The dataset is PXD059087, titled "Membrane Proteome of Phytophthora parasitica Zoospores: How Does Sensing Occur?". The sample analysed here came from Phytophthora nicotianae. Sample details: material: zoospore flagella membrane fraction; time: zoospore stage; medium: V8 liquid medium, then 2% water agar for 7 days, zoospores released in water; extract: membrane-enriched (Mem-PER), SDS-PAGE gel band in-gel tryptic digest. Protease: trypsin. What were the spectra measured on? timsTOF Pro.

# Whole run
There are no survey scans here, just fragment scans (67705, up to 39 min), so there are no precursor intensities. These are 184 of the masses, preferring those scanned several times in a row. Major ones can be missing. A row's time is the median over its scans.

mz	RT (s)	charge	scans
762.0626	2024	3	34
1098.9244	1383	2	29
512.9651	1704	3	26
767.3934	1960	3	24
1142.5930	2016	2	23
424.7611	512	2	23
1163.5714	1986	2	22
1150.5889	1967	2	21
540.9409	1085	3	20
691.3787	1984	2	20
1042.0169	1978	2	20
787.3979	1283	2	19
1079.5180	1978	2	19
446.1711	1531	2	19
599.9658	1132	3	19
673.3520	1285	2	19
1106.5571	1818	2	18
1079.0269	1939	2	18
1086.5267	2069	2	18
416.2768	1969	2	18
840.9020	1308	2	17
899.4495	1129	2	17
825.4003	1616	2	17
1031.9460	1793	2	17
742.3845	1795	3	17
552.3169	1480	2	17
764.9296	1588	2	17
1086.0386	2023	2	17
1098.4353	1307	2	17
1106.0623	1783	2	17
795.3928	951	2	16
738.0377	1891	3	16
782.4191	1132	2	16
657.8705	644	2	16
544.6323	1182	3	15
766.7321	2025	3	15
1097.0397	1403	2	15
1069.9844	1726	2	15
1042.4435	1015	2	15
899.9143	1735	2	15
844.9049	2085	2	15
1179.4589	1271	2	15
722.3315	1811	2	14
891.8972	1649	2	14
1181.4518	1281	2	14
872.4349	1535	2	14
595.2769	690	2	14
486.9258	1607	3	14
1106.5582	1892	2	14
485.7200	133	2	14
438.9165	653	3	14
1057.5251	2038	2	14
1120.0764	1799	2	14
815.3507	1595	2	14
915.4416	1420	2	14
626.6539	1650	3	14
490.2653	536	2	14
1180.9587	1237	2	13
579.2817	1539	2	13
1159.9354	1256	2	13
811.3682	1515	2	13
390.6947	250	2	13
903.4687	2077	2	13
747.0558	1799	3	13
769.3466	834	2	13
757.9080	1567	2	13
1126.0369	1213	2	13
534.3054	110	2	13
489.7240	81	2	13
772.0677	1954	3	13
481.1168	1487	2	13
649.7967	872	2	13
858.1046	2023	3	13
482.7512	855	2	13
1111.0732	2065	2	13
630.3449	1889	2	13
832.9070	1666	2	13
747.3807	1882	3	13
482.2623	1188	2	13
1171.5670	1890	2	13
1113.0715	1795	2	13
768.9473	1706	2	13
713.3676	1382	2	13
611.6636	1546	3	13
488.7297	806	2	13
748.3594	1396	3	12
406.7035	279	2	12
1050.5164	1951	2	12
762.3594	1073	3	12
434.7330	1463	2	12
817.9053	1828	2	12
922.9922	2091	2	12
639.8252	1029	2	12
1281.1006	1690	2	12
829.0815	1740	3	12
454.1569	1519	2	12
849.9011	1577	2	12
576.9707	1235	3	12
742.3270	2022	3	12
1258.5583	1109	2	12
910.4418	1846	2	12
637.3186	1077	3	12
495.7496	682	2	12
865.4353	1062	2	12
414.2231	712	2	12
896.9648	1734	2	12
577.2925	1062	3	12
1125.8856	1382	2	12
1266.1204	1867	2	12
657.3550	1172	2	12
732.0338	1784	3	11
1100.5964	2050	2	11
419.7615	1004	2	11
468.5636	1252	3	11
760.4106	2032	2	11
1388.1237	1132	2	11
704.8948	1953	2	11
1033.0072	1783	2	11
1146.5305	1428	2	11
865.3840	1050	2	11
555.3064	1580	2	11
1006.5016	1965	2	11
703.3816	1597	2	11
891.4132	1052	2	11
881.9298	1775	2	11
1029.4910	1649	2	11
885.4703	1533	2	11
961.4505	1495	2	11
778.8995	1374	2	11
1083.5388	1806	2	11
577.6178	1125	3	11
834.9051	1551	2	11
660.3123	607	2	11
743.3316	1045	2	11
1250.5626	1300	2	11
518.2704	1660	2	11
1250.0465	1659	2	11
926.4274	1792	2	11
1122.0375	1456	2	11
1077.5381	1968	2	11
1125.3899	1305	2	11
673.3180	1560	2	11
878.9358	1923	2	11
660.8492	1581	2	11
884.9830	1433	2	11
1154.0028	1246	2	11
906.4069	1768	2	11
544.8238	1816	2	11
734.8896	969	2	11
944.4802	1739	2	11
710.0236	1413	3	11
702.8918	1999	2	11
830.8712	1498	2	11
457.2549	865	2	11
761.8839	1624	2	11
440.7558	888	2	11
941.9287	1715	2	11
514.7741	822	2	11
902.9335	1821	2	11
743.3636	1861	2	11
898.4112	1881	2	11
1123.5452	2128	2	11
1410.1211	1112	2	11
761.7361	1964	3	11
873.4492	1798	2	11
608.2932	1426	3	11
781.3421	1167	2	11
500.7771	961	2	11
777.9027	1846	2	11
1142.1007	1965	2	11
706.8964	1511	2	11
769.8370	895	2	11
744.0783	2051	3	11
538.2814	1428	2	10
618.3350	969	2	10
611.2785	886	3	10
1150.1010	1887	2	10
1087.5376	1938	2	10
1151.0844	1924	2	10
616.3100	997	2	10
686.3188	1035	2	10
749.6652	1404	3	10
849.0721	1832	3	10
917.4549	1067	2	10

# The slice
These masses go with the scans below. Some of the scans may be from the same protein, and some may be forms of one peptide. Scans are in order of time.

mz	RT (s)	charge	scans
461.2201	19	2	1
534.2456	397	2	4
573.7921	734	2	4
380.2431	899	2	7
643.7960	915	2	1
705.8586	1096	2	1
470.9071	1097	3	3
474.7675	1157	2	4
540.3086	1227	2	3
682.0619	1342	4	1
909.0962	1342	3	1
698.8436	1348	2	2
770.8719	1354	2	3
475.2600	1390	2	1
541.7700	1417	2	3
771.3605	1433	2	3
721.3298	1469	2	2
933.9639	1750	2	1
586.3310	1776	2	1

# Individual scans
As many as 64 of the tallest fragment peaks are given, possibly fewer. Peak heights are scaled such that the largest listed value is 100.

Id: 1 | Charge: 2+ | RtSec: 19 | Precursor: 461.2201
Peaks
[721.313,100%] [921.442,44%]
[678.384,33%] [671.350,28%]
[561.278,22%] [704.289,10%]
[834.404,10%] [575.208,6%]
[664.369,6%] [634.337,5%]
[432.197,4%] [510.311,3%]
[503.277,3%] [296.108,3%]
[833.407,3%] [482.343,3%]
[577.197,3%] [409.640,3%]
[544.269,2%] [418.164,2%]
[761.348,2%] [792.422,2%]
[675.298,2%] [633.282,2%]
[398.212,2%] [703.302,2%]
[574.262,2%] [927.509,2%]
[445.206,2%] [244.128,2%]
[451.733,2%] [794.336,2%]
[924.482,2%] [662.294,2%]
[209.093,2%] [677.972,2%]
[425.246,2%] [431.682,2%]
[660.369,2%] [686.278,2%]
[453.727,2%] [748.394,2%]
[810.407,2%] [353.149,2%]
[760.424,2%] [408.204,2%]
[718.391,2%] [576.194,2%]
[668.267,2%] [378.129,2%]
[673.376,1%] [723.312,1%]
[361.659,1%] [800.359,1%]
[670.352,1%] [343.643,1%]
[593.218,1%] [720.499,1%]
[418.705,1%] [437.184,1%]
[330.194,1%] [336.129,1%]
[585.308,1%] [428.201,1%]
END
Peak assignments: 398.21 y3, 561.28 y4, 721.31 y5, 834.40 y6, 244.13 y2-NH3, 704.29 y5-NH3, 437.18 int LC(cam)Y
Proposed sequence: SLC(cam)YHNK
Certainty: moderate
Source protein: Proteasome subunit beta (AM587_10004878, A0A0W8D518), if the peptide is right

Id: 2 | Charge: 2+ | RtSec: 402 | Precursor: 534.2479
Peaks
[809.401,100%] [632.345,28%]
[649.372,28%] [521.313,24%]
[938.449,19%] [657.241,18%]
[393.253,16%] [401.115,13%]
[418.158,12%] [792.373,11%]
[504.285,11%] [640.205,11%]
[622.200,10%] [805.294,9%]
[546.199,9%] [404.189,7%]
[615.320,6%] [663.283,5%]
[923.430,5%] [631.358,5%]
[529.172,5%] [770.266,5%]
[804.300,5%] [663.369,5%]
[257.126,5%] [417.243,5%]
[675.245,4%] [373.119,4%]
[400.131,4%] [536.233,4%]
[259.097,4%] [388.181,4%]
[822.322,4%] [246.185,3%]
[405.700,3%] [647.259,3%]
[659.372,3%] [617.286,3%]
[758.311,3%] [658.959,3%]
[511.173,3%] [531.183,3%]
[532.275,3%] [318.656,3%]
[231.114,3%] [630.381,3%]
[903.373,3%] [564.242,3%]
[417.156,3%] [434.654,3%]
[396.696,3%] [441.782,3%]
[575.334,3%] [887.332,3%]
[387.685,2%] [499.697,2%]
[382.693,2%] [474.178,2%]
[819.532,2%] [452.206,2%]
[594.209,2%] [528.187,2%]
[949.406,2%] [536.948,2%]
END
Peak assignments: 246.19 y2, 393.25 y3, 521.31 y4, 649.37 y5, 809.40 y6, 938.45 y7, 259.10 b2, 675.25 b5, 822.32 b6, 504.29 y4-NH3, 632.35 y5-NH3, 792.37 y6-NH3, 396.70 y6-NH3^2+, 401.12 b3-H2O, 529.17 b4-H2O, 657.24 b5-H2O, 804.30 b6-H2O, 805.29 b6-NH3, 903.37 b7-H2O, 257.13 int QQ, 417.16 int C(cam)QQ, 546.20 int EC(cam)QQ
Proposed sequence: EEC(cam)QQFVK
Certainty: very high
Source protein: Proteasome subunit beta (AM587_10004878, A0A0W8D518)

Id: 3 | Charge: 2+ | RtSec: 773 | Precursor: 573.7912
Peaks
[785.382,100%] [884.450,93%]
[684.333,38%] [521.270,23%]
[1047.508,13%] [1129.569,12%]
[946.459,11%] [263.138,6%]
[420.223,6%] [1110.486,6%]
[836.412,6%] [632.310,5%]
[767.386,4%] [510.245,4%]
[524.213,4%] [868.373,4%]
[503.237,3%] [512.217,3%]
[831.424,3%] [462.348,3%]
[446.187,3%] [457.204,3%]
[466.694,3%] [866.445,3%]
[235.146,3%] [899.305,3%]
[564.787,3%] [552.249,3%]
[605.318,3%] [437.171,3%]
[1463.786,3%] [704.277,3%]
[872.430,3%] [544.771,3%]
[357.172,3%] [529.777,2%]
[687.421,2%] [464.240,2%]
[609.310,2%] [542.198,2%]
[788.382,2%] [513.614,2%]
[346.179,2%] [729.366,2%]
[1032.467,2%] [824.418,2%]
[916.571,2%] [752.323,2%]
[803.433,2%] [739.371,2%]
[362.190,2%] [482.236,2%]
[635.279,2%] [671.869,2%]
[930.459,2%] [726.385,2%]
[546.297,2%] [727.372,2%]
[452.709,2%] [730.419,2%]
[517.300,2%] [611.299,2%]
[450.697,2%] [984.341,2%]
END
Peak assignments: 420.22 y4, 521.27 y5, 684.33 y6, 785.38 y7, 884.45 y8, 1047.51 y9, 263.14 b2, 727.37 b6, 346.18 y3-NH3, 866.45 y8-H2O, 235.15 a2, 564.79 parent-H2O^2+
Proposed sequence: VYVTYTGSTR
Certainty: very high
Source protein: PTHB1 N-terminal domain-containing protein (L916_08557, W2J1F8)

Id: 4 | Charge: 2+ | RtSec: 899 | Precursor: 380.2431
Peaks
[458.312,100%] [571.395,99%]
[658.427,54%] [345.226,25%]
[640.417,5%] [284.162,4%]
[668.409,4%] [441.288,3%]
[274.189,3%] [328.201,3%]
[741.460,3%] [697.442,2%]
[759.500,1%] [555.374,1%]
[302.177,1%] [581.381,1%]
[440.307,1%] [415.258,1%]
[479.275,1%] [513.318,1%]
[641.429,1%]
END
Peak assignments: 274.19 y2, 345.23 y3, 458.31 y4, 571.40 y5, 658.43 y6, 302.18 b3, 415.26 b4, 328.20 y3-NH3, 441.29 y4-NH3, 640.42 y6-H2O, 284.16 b3-H2O
Proposed sequence: TSIIAVR
Certainty: very high
Source protein: Proteasome subunit beta (AM587_10004878, A0A0W8D518)

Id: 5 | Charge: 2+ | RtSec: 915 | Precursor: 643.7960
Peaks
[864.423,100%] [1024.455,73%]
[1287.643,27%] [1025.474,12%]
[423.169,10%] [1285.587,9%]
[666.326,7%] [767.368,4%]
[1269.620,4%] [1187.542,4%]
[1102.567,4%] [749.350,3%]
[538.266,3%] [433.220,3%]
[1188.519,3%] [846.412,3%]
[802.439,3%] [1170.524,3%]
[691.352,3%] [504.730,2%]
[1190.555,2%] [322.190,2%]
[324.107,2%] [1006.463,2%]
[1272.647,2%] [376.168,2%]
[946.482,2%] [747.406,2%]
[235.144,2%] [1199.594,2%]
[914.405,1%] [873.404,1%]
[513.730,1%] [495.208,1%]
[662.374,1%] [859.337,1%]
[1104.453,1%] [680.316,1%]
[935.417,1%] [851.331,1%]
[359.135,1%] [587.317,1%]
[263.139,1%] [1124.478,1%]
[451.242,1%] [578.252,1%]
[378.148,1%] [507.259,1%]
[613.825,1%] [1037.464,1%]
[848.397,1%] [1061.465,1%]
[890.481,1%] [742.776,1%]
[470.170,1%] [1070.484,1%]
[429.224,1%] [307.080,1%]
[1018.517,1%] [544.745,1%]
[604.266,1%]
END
Peak assignments: 322.19 y2, 538.27 y4, 666.33 y5, 767.37 y6, 864.42 y7, 1024.46 y8, 263.14 b2, 423.17 b3, 433.22 y3-H2O, 749.35 y6-H2O, 846.41 y7-H2O, 235.14 a2
Proposed sequence: VYC(cam)PTQSEFR
Certainty: very high
Source protein: PTHB1 N-terminal domain-containing protein (L916_08557, W2J1F8)

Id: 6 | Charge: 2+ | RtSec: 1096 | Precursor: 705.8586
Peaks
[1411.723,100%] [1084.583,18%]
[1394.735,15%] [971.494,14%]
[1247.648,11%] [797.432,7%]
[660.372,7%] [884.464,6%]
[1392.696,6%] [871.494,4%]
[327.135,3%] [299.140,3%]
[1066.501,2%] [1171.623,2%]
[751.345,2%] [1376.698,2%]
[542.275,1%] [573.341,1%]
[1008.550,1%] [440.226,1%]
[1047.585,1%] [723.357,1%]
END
Peak assignments: 573.34 y5, 660.37 y6, 797.43 y7, 884.46 y8, 971.49 y9, 1084.58 y10, 1247.65 y11, 327.14 b2, 440.23 b3, 751.35 b6, 1066.50 b9, 299.14 a2
Proposed sequence: YYLSSHSVELGR
Certainty: very high
Source protein: Proteasome subunit beta (AM587_10004878, A0A0W8D518)

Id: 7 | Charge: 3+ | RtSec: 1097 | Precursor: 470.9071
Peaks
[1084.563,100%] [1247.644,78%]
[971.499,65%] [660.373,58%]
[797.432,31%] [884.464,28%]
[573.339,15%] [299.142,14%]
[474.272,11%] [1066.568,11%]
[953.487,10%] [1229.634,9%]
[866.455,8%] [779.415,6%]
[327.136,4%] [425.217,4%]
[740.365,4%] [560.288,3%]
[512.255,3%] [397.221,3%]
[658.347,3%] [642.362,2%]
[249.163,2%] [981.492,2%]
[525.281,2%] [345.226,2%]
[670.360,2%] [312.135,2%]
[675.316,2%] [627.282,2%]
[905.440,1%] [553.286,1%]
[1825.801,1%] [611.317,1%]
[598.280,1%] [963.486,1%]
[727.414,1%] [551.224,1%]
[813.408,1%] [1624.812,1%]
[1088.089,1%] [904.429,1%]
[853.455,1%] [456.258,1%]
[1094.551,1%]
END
The same neutral mass as scan 6, at another charge and at about the same time. Recurring here: that scan's b2, y5, y6, y7, y8, y9 and y11.
Peak assignments: 345.23 y3, 474.27 y4, 573.34 y5, 660.37 y6, 797.43 y7, 884.46 y8, 971.50 y9, 1247.64 y11, 327.14 b2, 456.26 y4-H2O, 642.36 y6-H2O, 779.42 y7-H2O, 866.46 y8-H2O, 953.49 y9-H2O, 1066.57 y10-H2O, 1229.63 y11-H2O, 299.14 a2, 312.14 int SSH, 425.22 int LSSH
Proposed sequence: YYLSSHSVELGR
Certainty: very high
Source protein: Proteasome subunit beta (AM587_10004878, A0A0W8D518)

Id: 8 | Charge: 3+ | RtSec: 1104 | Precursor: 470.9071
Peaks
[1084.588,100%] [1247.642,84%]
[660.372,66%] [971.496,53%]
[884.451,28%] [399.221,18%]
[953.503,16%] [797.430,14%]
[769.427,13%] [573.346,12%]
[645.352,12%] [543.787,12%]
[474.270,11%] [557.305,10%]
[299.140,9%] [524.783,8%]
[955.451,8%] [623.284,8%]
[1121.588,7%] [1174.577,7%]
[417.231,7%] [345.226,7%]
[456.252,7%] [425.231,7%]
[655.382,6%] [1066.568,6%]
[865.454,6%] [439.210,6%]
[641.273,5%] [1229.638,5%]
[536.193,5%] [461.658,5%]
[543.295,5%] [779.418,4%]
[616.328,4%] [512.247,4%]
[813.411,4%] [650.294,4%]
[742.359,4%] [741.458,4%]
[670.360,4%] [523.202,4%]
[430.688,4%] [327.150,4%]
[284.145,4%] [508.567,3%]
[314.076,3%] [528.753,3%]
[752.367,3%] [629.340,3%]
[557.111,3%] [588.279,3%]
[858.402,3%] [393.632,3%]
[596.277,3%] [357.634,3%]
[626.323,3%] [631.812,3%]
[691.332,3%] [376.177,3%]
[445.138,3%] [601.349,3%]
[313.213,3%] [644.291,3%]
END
Same precursor as scan 7 and at about the same time. Shared peaks include scan 7's y3, y4, y5, y6, y7, y9 and y11.
Peak assignments: 345.23 y3, 474.27 y4, 573.35 y5, 660.37 y6, 797.43 y7, 399.22 y7^2+, 971.50 y9, 1084.59 y10, 1247.64 y11, 376.18 b6^2+, 779.42 y7-H2O, 1066.57 y10-H2O, 1229.64 y11-H2O, 596.28 b5-H2O, 299.14 a2
Proposed sequence: YYLSSHSVELGR
Certainty: very high
Source protein: Proteasome subunit beta (AM587_10004878, A0A0W8D518)

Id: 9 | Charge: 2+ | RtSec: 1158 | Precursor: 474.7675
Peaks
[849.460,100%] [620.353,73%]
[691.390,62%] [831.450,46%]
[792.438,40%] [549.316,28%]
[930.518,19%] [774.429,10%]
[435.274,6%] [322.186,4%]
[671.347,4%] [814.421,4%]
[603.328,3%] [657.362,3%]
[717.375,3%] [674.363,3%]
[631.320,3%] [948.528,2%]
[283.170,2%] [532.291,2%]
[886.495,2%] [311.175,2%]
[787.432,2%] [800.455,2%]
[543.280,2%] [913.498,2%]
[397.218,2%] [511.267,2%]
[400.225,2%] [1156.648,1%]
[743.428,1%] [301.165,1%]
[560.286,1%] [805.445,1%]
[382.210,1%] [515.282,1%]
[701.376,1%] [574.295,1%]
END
Peak assignments: 322.19 y2, 435.27 y3, 549.32 y4, 620.35 y5, 691.39 y6, 792.44 y7, 849.46 y8, 532.29 y4-NH3, 603.33 y5-NH3, 674.36 y6-NH3, 831.45 y8-H2O, 311.18 b4-H2O, 382.21 b5-H2O, 948.53 parent
Proposed sequence: VGTAANLFR
Certainty: very high
Source protein: Proteasome subunit beta (AM587_10004878, A0A0W8D518)

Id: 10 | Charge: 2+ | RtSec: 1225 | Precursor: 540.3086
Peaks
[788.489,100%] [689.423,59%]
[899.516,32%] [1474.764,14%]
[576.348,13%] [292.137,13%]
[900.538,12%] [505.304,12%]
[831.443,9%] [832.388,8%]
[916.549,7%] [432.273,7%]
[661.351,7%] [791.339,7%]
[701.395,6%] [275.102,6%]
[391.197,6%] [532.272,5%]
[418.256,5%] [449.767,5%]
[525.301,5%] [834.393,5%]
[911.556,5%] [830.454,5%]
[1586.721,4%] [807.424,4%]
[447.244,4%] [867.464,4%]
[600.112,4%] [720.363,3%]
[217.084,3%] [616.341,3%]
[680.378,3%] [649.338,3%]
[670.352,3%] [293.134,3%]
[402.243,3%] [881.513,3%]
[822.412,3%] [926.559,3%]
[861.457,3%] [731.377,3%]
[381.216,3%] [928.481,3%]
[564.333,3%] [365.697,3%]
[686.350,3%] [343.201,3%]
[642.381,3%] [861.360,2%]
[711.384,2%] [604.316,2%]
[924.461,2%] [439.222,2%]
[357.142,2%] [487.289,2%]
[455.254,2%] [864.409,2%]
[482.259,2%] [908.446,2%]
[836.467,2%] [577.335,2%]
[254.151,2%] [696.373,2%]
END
Peak assignments: 505.30 y5, 689.42 y7, 788.49 y8, 916.55 y9, 391.20 b3, 487.29 y5-H2O, 899.52 y9-NH3, 449.77 y9-H2O^2+, 275.10 b2-NH3, 343.20 int LASA
Proposed sequence: YQVLASASLK
Certainty: high
Source protein: PTHB1 N-terminal domain-containing protein (L916_08557, W2J1F8)

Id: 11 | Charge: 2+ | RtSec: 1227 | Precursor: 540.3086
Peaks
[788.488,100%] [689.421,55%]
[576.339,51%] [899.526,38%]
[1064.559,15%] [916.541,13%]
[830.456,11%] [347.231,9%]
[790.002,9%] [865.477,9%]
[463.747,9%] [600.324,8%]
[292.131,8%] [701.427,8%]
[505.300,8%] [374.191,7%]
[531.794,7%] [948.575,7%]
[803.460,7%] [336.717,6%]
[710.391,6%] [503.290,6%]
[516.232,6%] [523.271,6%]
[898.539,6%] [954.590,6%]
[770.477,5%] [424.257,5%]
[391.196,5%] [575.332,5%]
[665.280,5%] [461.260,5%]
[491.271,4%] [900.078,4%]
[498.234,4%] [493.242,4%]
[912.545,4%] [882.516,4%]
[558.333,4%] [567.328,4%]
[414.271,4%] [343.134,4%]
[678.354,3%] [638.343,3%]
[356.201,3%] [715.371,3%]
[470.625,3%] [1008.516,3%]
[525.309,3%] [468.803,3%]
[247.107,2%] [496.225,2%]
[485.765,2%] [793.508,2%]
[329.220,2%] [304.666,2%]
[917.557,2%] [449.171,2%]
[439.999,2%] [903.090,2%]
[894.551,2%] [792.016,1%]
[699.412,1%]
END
Same precursor as scan 10 and at about the same time. Recurring here: scan 10's b3, y5, y7, y8 and y9.
Peak assignments: 347.23 y3, 505.30 y5, 576.34 y6, 689.42 y7, 788.49 y8, 916.54 y9, 292.13 b2, 391.20 b3, 329.22 y3-H2O, 558.33 y6-H2O, 770.48 y8-H2O, 898.54 y9-H2O, 899.53 y9-NH3, 715.37 b7-H2O, 531.79 parent-NH3^2+
Proposed sequence: YQVLASASLK
Certainty: very high
Source protein: PTHB1 N-terminal domain-containing protein (L916_08557, W2J1F8)

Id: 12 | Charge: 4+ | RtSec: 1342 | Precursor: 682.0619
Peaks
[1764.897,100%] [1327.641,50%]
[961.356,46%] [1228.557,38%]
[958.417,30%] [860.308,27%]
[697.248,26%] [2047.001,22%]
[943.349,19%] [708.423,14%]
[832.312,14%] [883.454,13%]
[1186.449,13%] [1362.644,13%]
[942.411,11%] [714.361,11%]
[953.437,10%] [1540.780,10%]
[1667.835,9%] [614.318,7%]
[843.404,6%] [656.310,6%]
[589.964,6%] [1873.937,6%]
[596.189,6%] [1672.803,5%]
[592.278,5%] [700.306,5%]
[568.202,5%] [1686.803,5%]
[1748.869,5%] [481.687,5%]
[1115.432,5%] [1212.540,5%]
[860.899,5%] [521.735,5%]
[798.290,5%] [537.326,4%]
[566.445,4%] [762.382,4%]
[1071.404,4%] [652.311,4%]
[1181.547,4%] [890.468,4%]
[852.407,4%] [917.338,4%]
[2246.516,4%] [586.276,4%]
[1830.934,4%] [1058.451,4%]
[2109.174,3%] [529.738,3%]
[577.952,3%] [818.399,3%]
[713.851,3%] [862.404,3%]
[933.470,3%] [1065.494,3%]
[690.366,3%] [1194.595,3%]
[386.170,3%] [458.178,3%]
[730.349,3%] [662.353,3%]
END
Peak assignments: 614.32 y6, 843.40 y8, 958.42 y9, 586.28 y11^2+, 1228.56 y12, 1327.64 y13, 713.85 y14^2+, 1667.84 y17, 1764.90 y18, 933.47 y19^2+, 568.20 b5, 697.25 b6, 860.31 b7, 961.36 b8, 1115.43 b10, 1186.45 b11, 943.35 b8-H2O, 832.31 a7, 386.17 int GNVD
Proposed sequence: GEHDEEYTPGALVVGNVDNDSSGHVK
Certainty: very high
Source protein: PTHB1 N-terminal domain-containing protein (L916_08557, W2J1F8)

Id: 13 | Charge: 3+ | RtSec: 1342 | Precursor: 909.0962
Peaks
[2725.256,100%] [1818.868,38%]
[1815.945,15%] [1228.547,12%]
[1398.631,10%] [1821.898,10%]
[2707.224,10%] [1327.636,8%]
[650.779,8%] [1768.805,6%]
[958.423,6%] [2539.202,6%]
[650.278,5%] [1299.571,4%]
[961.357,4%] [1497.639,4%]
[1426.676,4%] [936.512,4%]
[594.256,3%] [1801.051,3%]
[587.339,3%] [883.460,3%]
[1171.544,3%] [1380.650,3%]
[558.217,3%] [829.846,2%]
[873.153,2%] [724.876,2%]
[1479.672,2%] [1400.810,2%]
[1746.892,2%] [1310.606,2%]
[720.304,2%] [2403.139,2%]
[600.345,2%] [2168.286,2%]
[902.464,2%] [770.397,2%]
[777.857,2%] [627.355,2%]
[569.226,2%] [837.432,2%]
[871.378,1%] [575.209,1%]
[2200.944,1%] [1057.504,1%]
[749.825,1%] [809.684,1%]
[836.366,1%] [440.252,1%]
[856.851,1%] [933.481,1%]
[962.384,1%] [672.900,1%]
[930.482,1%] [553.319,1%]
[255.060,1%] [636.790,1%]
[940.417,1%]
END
Same neutral mass as scan 12, in a different charge state and at about the same time. Recurring here: that scan's b8, y9, y12, y13 and y19^2+.
Peak assignments: 958.42 y9, 1057.50 y10, 1171.54 y11, 1228.55 y12, 1327.64 y13, 1426.68 y14, 770.40 y15^2+, 933.48 y19^2+, 2539.20 y24, 961.36 b8, 558.22 b10^2+, 1299.57 b12, 650.28 b12^2+, 1398.63 b13, 777.86 b15^2+, 940.42 y9-H2O, 1310.61 y13-NH3, 1746.89 y18-H2O, 1479.67 b14-H2O, 2725.26 parent, 650.78 b12^2+ 13C
Proposed sequence: GEHDEEYTPGALVVGNVDNDSSGHVK
Certainty: high
Source protein: PTHB1 N-terminal domain-containing protein (L916_08557, W2J1F8)

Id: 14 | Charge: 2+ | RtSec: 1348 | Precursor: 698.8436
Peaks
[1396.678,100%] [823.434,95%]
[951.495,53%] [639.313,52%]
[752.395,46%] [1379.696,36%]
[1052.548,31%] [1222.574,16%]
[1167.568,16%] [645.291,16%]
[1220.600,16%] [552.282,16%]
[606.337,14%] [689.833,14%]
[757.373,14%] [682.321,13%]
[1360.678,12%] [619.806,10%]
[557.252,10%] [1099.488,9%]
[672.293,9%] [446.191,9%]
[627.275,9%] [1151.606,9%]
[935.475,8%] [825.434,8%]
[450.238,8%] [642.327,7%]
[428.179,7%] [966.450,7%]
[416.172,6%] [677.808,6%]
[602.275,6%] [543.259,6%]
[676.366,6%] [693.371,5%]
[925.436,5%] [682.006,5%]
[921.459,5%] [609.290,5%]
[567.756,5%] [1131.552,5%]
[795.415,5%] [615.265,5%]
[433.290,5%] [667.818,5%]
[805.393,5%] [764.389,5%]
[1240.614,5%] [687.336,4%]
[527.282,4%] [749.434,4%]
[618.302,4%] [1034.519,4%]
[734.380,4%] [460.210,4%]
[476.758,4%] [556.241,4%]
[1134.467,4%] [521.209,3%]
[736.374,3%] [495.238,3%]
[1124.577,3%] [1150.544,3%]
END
Peak assignments: 552.28 y4, 639.31 y5, 752.40 y6, 823.43 y7, 951.50 y8, 1052.55 y9, 1167.57 y10, 619.81 y11^2+, 446.19 b5, 645.29 b7, 1222.57 b12, 734.38 y6-H2O, 1034.52 y9-H2O, 1150.54 y10-NH3, 1220.60 y11-H2O, 428.18 b5-H2O, 556.24 b6-H2O, 627.28 b7-H2O, 689.83 parent-H2O^2+, 1396.68 parent
Proposed sequence: SAADTQALSDYVR
Certainty: very high
Source protein: Proteasome subunit beta (AM587_10004878, A0A0W8D518)

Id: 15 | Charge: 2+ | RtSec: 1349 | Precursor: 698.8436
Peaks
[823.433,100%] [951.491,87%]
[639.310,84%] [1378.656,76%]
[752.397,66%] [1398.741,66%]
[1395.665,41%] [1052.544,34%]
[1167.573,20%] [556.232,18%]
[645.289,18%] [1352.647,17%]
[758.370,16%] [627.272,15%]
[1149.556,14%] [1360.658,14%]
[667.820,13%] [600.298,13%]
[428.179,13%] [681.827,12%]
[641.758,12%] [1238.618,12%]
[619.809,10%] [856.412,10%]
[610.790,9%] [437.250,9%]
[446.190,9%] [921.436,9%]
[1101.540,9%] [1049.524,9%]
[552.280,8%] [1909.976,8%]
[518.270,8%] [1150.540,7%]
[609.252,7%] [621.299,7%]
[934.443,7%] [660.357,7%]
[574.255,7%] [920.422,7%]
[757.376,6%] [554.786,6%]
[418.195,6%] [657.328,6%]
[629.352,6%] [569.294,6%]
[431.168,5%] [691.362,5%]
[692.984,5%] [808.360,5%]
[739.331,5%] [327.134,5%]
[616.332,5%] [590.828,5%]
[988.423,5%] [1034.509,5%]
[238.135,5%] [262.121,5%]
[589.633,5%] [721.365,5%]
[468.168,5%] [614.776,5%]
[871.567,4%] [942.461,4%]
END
Same precursor as scan 14 and at about the same time. Recurring here: scan 14's y4, y5, y6, y7, y8, y9, y10 and y11^2+.
Peak assignments: 437.25 y3, 552.28 y4, 639.31 y5, 752.40 y6, 823.43 y7, 951.49 y8, 1052.54 y9, 1167.57 y10, 1238.62 y11, 619.81 y11^2+, 446.19 b5, 574.26 b6, 645.29 b7, 758.37 b8, 621.30 y5-H2O, 1149.56 y10-H2O, 1150.54 y10-NH3, 610.79 y11-H2O^2+, 327.13 b4-H2O, 428.18 b5-H2O, 556.23 b6-H2O, 627.27 b7-H2O, 418.20 a5
Proposed sequence: SAADTQALSDYVR
Certainty: very high
Source protein: Proteasome subunit beta (AM587_10004878, A0A0W8D518)

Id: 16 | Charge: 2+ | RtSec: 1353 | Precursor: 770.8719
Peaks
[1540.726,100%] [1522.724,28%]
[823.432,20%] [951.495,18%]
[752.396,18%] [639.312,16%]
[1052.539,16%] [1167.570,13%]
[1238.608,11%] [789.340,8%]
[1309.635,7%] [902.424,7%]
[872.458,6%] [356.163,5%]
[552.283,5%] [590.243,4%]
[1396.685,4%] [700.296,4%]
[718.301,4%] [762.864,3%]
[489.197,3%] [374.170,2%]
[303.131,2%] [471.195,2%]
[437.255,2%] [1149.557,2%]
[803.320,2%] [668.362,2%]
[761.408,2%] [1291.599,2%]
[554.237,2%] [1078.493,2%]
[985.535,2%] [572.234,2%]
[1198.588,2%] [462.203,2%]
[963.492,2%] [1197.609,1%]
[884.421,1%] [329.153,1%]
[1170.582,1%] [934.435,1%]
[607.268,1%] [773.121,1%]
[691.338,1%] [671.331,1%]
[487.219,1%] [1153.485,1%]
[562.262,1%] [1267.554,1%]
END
Compared with scan 14, this peptide measures about 144.06 Da heavier. Shared peaks include that scan's y4, y5, y6, y7, y8, y9 and y10. Shifted by that mass: scan 14's b5 to 590.24 (b7 here), b7 to 789.34 (b9 here).
Peak assignments: 437.26 y3, 552.28 y4, 639.31 y5, 752.40 y6, 823.43 y7, 951.50 y8, 1052.54 y9, 1167.57 y10, 1238.61 y11, 1309.64 y12, 1396.69 y13, 303.13 b4, 374.17 b5, 489.20 b6, 590.24 b7, 718.30 b8, 789.34 b9, 902.42 b10, 1267.55 b13, 1149.56 y10-H2O, 356.16 b5-H2O, 572.23 b7-H2O, 700.30 b8-H2O, 884.42 b10-H2O, 1540.73 parent
Proposed sequence: SGSAADTQALSDYVR
Certainty: very high
Source protein: Proteasome subunit beta (AM587_10004878, A0A0W8D518)

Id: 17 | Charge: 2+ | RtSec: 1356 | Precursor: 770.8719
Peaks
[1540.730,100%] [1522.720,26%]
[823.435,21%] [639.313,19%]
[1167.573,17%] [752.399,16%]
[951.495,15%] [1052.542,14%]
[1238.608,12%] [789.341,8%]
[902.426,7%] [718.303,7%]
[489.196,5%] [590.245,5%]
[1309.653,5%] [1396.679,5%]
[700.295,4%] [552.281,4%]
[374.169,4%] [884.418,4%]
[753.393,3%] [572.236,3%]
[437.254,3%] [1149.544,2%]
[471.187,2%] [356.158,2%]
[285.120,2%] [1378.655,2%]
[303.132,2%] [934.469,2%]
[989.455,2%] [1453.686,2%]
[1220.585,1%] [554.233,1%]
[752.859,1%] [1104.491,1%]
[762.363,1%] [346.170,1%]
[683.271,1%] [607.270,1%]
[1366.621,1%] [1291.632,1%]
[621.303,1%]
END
The same precursor as scan 16 and at about the same time. The peaks in common include scan 16's y6, y7, y8, y9, y10, y11, y12 and y13.
Peak assignments: 437.25 y3, 552.28 y4, 639.31 y5, 752.40 y6, 823.44 y7, 951.50 y8, 1052.54 y9, 1167.57 y10, 1238.61 y11, 1309.65 y12, 1396.68 y13, 303.13 b4, 374.17 b5, 489.20 b6, 590.25 b7, 718.30 b8, 789.34 b9, 902.43 b10, 989.46 b11, 1104.49 b12, 1366.62 b14, 621.30 y5-H2O, 934.47 y8-NH3, 1291.63 y12-H2O, 1378.66 y13-H2O, 285.12 b4-H2O, 356.16 b5-H2O, 471.19 b6-H2O, 572.24 b7-H2O, 700.30 b8-H2O, 884.42 b10-H2O, 762.36 parent-NH3^2+, 1540.73 parent
Proposed sequence: SGSAADTQALSDYVR
Certainty: very high
Source protein: Proteasome subunit beta (AM587_10004878, A0A0W8D518)

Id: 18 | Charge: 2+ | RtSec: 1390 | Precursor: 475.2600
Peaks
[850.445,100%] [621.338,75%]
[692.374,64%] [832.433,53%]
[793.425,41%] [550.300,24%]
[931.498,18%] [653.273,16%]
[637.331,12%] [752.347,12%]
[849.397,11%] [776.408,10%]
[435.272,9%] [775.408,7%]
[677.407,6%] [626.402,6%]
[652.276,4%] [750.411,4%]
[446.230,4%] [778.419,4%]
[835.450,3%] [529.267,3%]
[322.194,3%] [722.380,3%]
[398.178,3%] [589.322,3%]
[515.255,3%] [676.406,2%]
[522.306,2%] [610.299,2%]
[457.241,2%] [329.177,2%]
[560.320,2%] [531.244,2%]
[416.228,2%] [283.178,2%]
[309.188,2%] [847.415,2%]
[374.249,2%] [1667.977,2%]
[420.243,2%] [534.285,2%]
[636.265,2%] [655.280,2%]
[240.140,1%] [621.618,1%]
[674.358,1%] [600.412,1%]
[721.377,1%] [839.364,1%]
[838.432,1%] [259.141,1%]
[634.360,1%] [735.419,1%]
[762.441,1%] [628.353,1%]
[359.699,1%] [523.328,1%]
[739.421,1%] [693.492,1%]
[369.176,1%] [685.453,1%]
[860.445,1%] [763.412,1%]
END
Relative to scan 9, the neutral mass is about 0.99 Da heavier. The peaks in common include scan 9's y3. Shifted by that mass: that scan's y4 to 550.30, y5 to 621.34, y6 to 692.37, y7 to 793.43, y8 to 850.45.
Peak assignments: 435.27 y3, 550.30 y4, 621.34 y5, 692.37 y6, 793.43 y7, 850.45 y8, 515.26 b6, 775.41 b8, 832.43 y8-H2O
Proposed sequence: VGTAAN(deam)LFR
Certainty: very high
Source protein: Proteasome subunit beta (AM587_10004878, A0A0W8D518)

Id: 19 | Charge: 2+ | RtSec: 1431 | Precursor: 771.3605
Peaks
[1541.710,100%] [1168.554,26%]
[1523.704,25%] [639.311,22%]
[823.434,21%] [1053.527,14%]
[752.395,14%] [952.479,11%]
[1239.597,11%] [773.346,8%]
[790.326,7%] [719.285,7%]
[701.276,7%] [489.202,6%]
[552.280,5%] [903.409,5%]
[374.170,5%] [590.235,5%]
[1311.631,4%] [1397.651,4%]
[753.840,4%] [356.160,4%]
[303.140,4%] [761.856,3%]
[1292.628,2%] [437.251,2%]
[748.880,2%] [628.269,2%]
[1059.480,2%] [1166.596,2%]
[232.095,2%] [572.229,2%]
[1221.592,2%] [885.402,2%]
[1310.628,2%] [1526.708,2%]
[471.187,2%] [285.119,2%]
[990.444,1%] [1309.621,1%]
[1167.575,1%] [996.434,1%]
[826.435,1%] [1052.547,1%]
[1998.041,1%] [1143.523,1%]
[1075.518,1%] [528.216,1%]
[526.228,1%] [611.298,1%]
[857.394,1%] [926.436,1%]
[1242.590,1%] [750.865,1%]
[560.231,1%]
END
Against scan 16, this peptide measures about 0.98 Da heavier. Shared peaks include that scan's b5, b6, b7, y3, y4, y5, y6 and y7. Moved by the same mass: that scan's b8 to 719.29, b9 to 790.33, b10 to 903.41, y8 to 952.48, y9 to 1053.53.
Peak assignments: 437.25 y3, 552.28 y4, 639.31 y5, 752.40 y6, 823.43 y7, 952.48 y8, 1053.53 y9, 1168.55 y10, 1239.60 y11, 1310.63 y12, 1397.65 y13, 232.10 b3, 374.17 b5, 489.20 b6, 590.24 b7, 719.29 b8, 790.33 b9, 903.41 b10, 990.44 b11, 1221.59 y11-H2O, 611.30 y11-H2O^2+, 1292.63 y12-H2O, 285.12 b4-H2O, 356.16 b5-H2O, 471.19 b6-H2O, 572.23 b7-H2O, 701.28 b8-H2O, 885.40 b10-H2O, 1541.71 parent
Proposed sequence: SGSAADTQ(deam)ALSDYVR
Certainty: very high
Source protein: Proteasome subunit beta (AM587_10004878, A0A0W8D518)

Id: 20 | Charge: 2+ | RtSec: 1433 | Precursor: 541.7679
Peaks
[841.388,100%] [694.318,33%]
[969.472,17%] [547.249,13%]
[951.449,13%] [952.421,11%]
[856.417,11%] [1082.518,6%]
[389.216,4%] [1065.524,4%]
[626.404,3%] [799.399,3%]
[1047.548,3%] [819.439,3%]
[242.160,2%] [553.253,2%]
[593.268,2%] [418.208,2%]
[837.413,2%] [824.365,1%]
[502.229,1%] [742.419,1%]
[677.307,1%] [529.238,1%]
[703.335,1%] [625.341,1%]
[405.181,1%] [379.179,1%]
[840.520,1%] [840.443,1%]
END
Peak assignments: 418.21 y3, 547.25 y4, 694.32 y5, 841.39 y6, 389.22 b3, 529.24 y4-H2O, 824.37 y6-NH3, 952.42 y7-NH3, 405.18 int FEQ
Proposed sequence: LQFFEQDR
Certainty: very high
Source protein: PTHB1 N-terminal domain-containing protein (L916_08557, W2J1F8)

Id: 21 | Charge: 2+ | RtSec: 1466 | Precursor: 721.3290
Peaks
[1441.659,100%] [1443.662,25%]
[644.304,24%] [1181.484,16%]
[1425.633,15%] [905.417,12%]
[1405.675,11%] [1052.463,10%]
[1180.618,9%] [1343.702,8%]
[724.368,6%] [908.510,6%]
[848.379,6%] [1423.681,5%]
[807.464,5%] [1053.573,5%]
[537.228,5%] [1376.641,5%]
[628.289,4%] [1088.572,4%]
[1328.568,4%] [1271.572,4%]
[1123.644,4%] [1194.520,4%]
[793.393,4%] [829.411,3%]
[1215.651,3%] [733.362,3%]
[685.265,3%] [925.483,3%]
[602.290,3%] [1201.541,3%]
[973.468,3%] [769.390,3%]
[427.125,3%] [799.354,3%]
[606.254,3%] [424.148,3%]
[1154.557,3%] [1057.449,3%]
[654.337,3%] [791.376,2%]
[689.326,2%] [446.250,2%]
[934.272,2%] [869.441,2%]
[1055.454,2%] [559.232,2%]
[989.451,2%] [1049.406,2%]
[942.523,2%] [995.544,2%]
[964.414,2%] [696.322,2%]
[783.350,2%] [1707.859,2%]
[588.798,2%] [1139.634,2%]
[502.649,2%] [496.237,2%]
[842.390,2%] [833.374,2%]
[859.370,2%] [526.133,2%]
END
Peak assignments: 644.30 y5, 791.38 y6, 848.38 y7, 905.42 y8, 1052.46 y9, 1181.48 y10, 1328.57 y11, 537.23 b4, 689.33 parent-CH4SO^2+, 1441.66 parent
Proposed sequence: LFEM(ox)GGFPDEQR
Certainty: very high
Source protein: Serine/threonine-protein phosphatase (AM587_10003371, W2H9H6)

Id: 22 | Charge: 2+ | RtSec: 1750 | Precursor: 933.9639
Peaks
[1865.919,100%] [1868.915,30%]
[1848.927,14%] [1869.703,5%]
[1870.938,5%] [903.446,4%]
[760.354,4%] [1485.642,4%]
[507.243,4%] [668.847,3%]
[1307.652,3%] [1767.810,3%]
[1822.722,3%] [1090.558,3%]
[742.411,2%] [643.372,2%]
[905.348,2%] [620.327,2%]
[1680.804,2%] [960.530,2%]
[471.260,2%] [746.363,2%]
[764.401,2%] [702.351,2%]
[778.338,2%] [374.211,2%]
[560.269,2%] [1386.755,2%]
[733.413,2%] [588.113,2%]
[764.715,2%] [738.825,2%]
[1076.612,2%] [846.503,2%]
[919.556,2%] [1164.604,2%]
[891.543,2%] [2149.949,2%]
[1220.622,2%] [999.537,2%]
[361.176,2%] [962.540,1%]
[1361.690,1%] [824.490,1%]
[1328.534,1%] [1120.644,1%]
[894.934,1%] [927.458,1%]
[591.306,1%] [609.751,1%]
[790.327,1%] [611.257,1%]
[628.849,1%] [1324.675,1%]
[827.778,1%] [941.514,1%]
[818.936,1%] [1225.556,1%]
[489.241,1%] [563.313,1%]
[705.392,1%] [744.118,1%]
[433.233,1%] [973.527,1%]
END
Peak assignments: 507.24 y5, 620.33 y6, 733.41 y7, 846.50 y8, 960.53 y9, 1220.62 y11, 1307.65 y12, 1680.80 y16, 560.27 b6, 778.34 b8
Proposed sequence: VSQSSASMENLLIASDSK
Certainty: high
Source protein: PTHB1 N-terminal domain-containing protein (L916_08557, W2J1F8)

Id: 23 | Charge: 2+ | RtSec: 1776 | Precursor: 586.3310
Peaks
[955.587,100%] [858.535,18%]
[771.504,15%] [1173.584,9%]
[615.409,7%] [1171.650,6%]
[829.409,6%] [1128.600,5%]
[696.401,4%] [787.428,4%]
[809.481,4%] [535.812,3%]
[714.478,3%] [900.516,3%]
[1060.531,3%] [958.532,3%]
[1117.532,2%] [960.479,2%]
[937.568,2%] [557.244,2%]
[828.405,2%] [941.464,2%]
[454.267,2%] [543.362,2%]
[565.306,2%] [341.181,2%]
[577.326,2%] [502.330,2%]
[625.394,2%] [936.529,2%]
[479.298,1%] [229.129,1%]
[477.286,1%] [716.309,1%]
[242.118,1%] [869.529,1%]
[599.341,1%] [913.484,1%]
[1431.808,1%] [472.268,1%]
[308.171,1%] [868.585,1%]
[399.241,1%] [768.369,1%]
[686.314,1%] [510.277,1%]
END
Peak assignments: nothing assigned
Proposed sequence: no reliable match

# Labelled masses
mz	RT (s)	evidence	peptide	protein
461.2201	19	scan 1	SLC(cam)YHNK (uncertain)	Proteasome subunit beta (A0A0W8D518), if the peptide is right
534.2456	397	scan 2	EEC(cam)QQFVK	Proteasome subunit beta (A0A0W8D518)
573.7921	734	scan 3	VYVTYTGSTR	PTHB1 N-terminal domain-containing protein (W2J1F8)
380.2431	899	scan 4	TSIIAVR	Proteasome subunit beta (A0A0W8D518)
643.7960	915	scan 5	VYC(cam)PTQSEFR	PTHB1 N-terminal domain-containing protein (W2J1F8)
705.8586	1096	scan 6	YYLSSHSVELGR	Proteasome subunit beta (A0A0W8D518)
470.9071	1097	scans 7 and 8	YYLSSHSVELGR	Proteasome subunit beta (A0A0W8D518)
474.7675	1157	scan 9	VGTAANLFR	Proteasome subunit beta (A0A0W8D518)
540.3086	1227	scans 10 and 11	YQVLASASLK	PTHB1 N-terminal domain-containing protein (W2J1F8)
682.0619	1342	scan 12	GEHDEEYTPGALVVGNVDNDSSGHVK	PTHB1 N-terminal domain-containing protein (W2J1F8)
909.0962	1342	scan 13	GEHDEEYTPGALVVGNVDNDSSGHVK	PTHB1 N-terminal domain-containing protein (W2J1F8)
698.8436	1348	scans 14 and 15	SAADTQALSDYVR	Proteasome subunit beta (A0A0W8D518)
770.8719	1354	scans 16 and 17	SGSAADTQALSDYVR	Proteasome subunit beta (A0A0W8D518)
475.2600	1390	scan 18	VGTAAN(deam)LFR	Proteasome subunit beta (A0A0W8D518)
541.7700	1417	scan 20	LQFFEQDR	PTHB1 N-terminal domain-containing protein (W2J1F8)
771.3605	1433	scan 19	SGSAADTQ(deam)ALSDYVR	Proteasome subunit beta (A0A0W8D518)
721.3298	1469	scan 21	LFEM(ox)GGFPDEQR	Serine/threonine-protein phosphatase (W2H9H6)
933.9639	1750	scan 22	VSQSSASMENLLIASDSK	PTHB1 N-terminal domain-containing protein (W2J1F8)
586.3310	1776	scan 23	no label	-

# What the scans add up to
- Scans 2, 4, 6, 7, 8, 9, 14, 15, 16, 17, 18 and 19: 6 peptides of Proteasome subunit beta (AM587_10004878, A0A0W8D518). These scans cover residues 21-27, 66-92, 96-104 and 170-177 of its 218 residues. Scan 1 may belong here too.
- Scans 3, 5, 10, 11, 12, 13, 20 and 22: 6 peptides of PTHB1 N-terminal domain-containing protein (L916_08557, W2J1F8). These scans cover residues 14-39, 51-60, 173-180, 219-228, 325-342 and 480-489 of its 916 residues.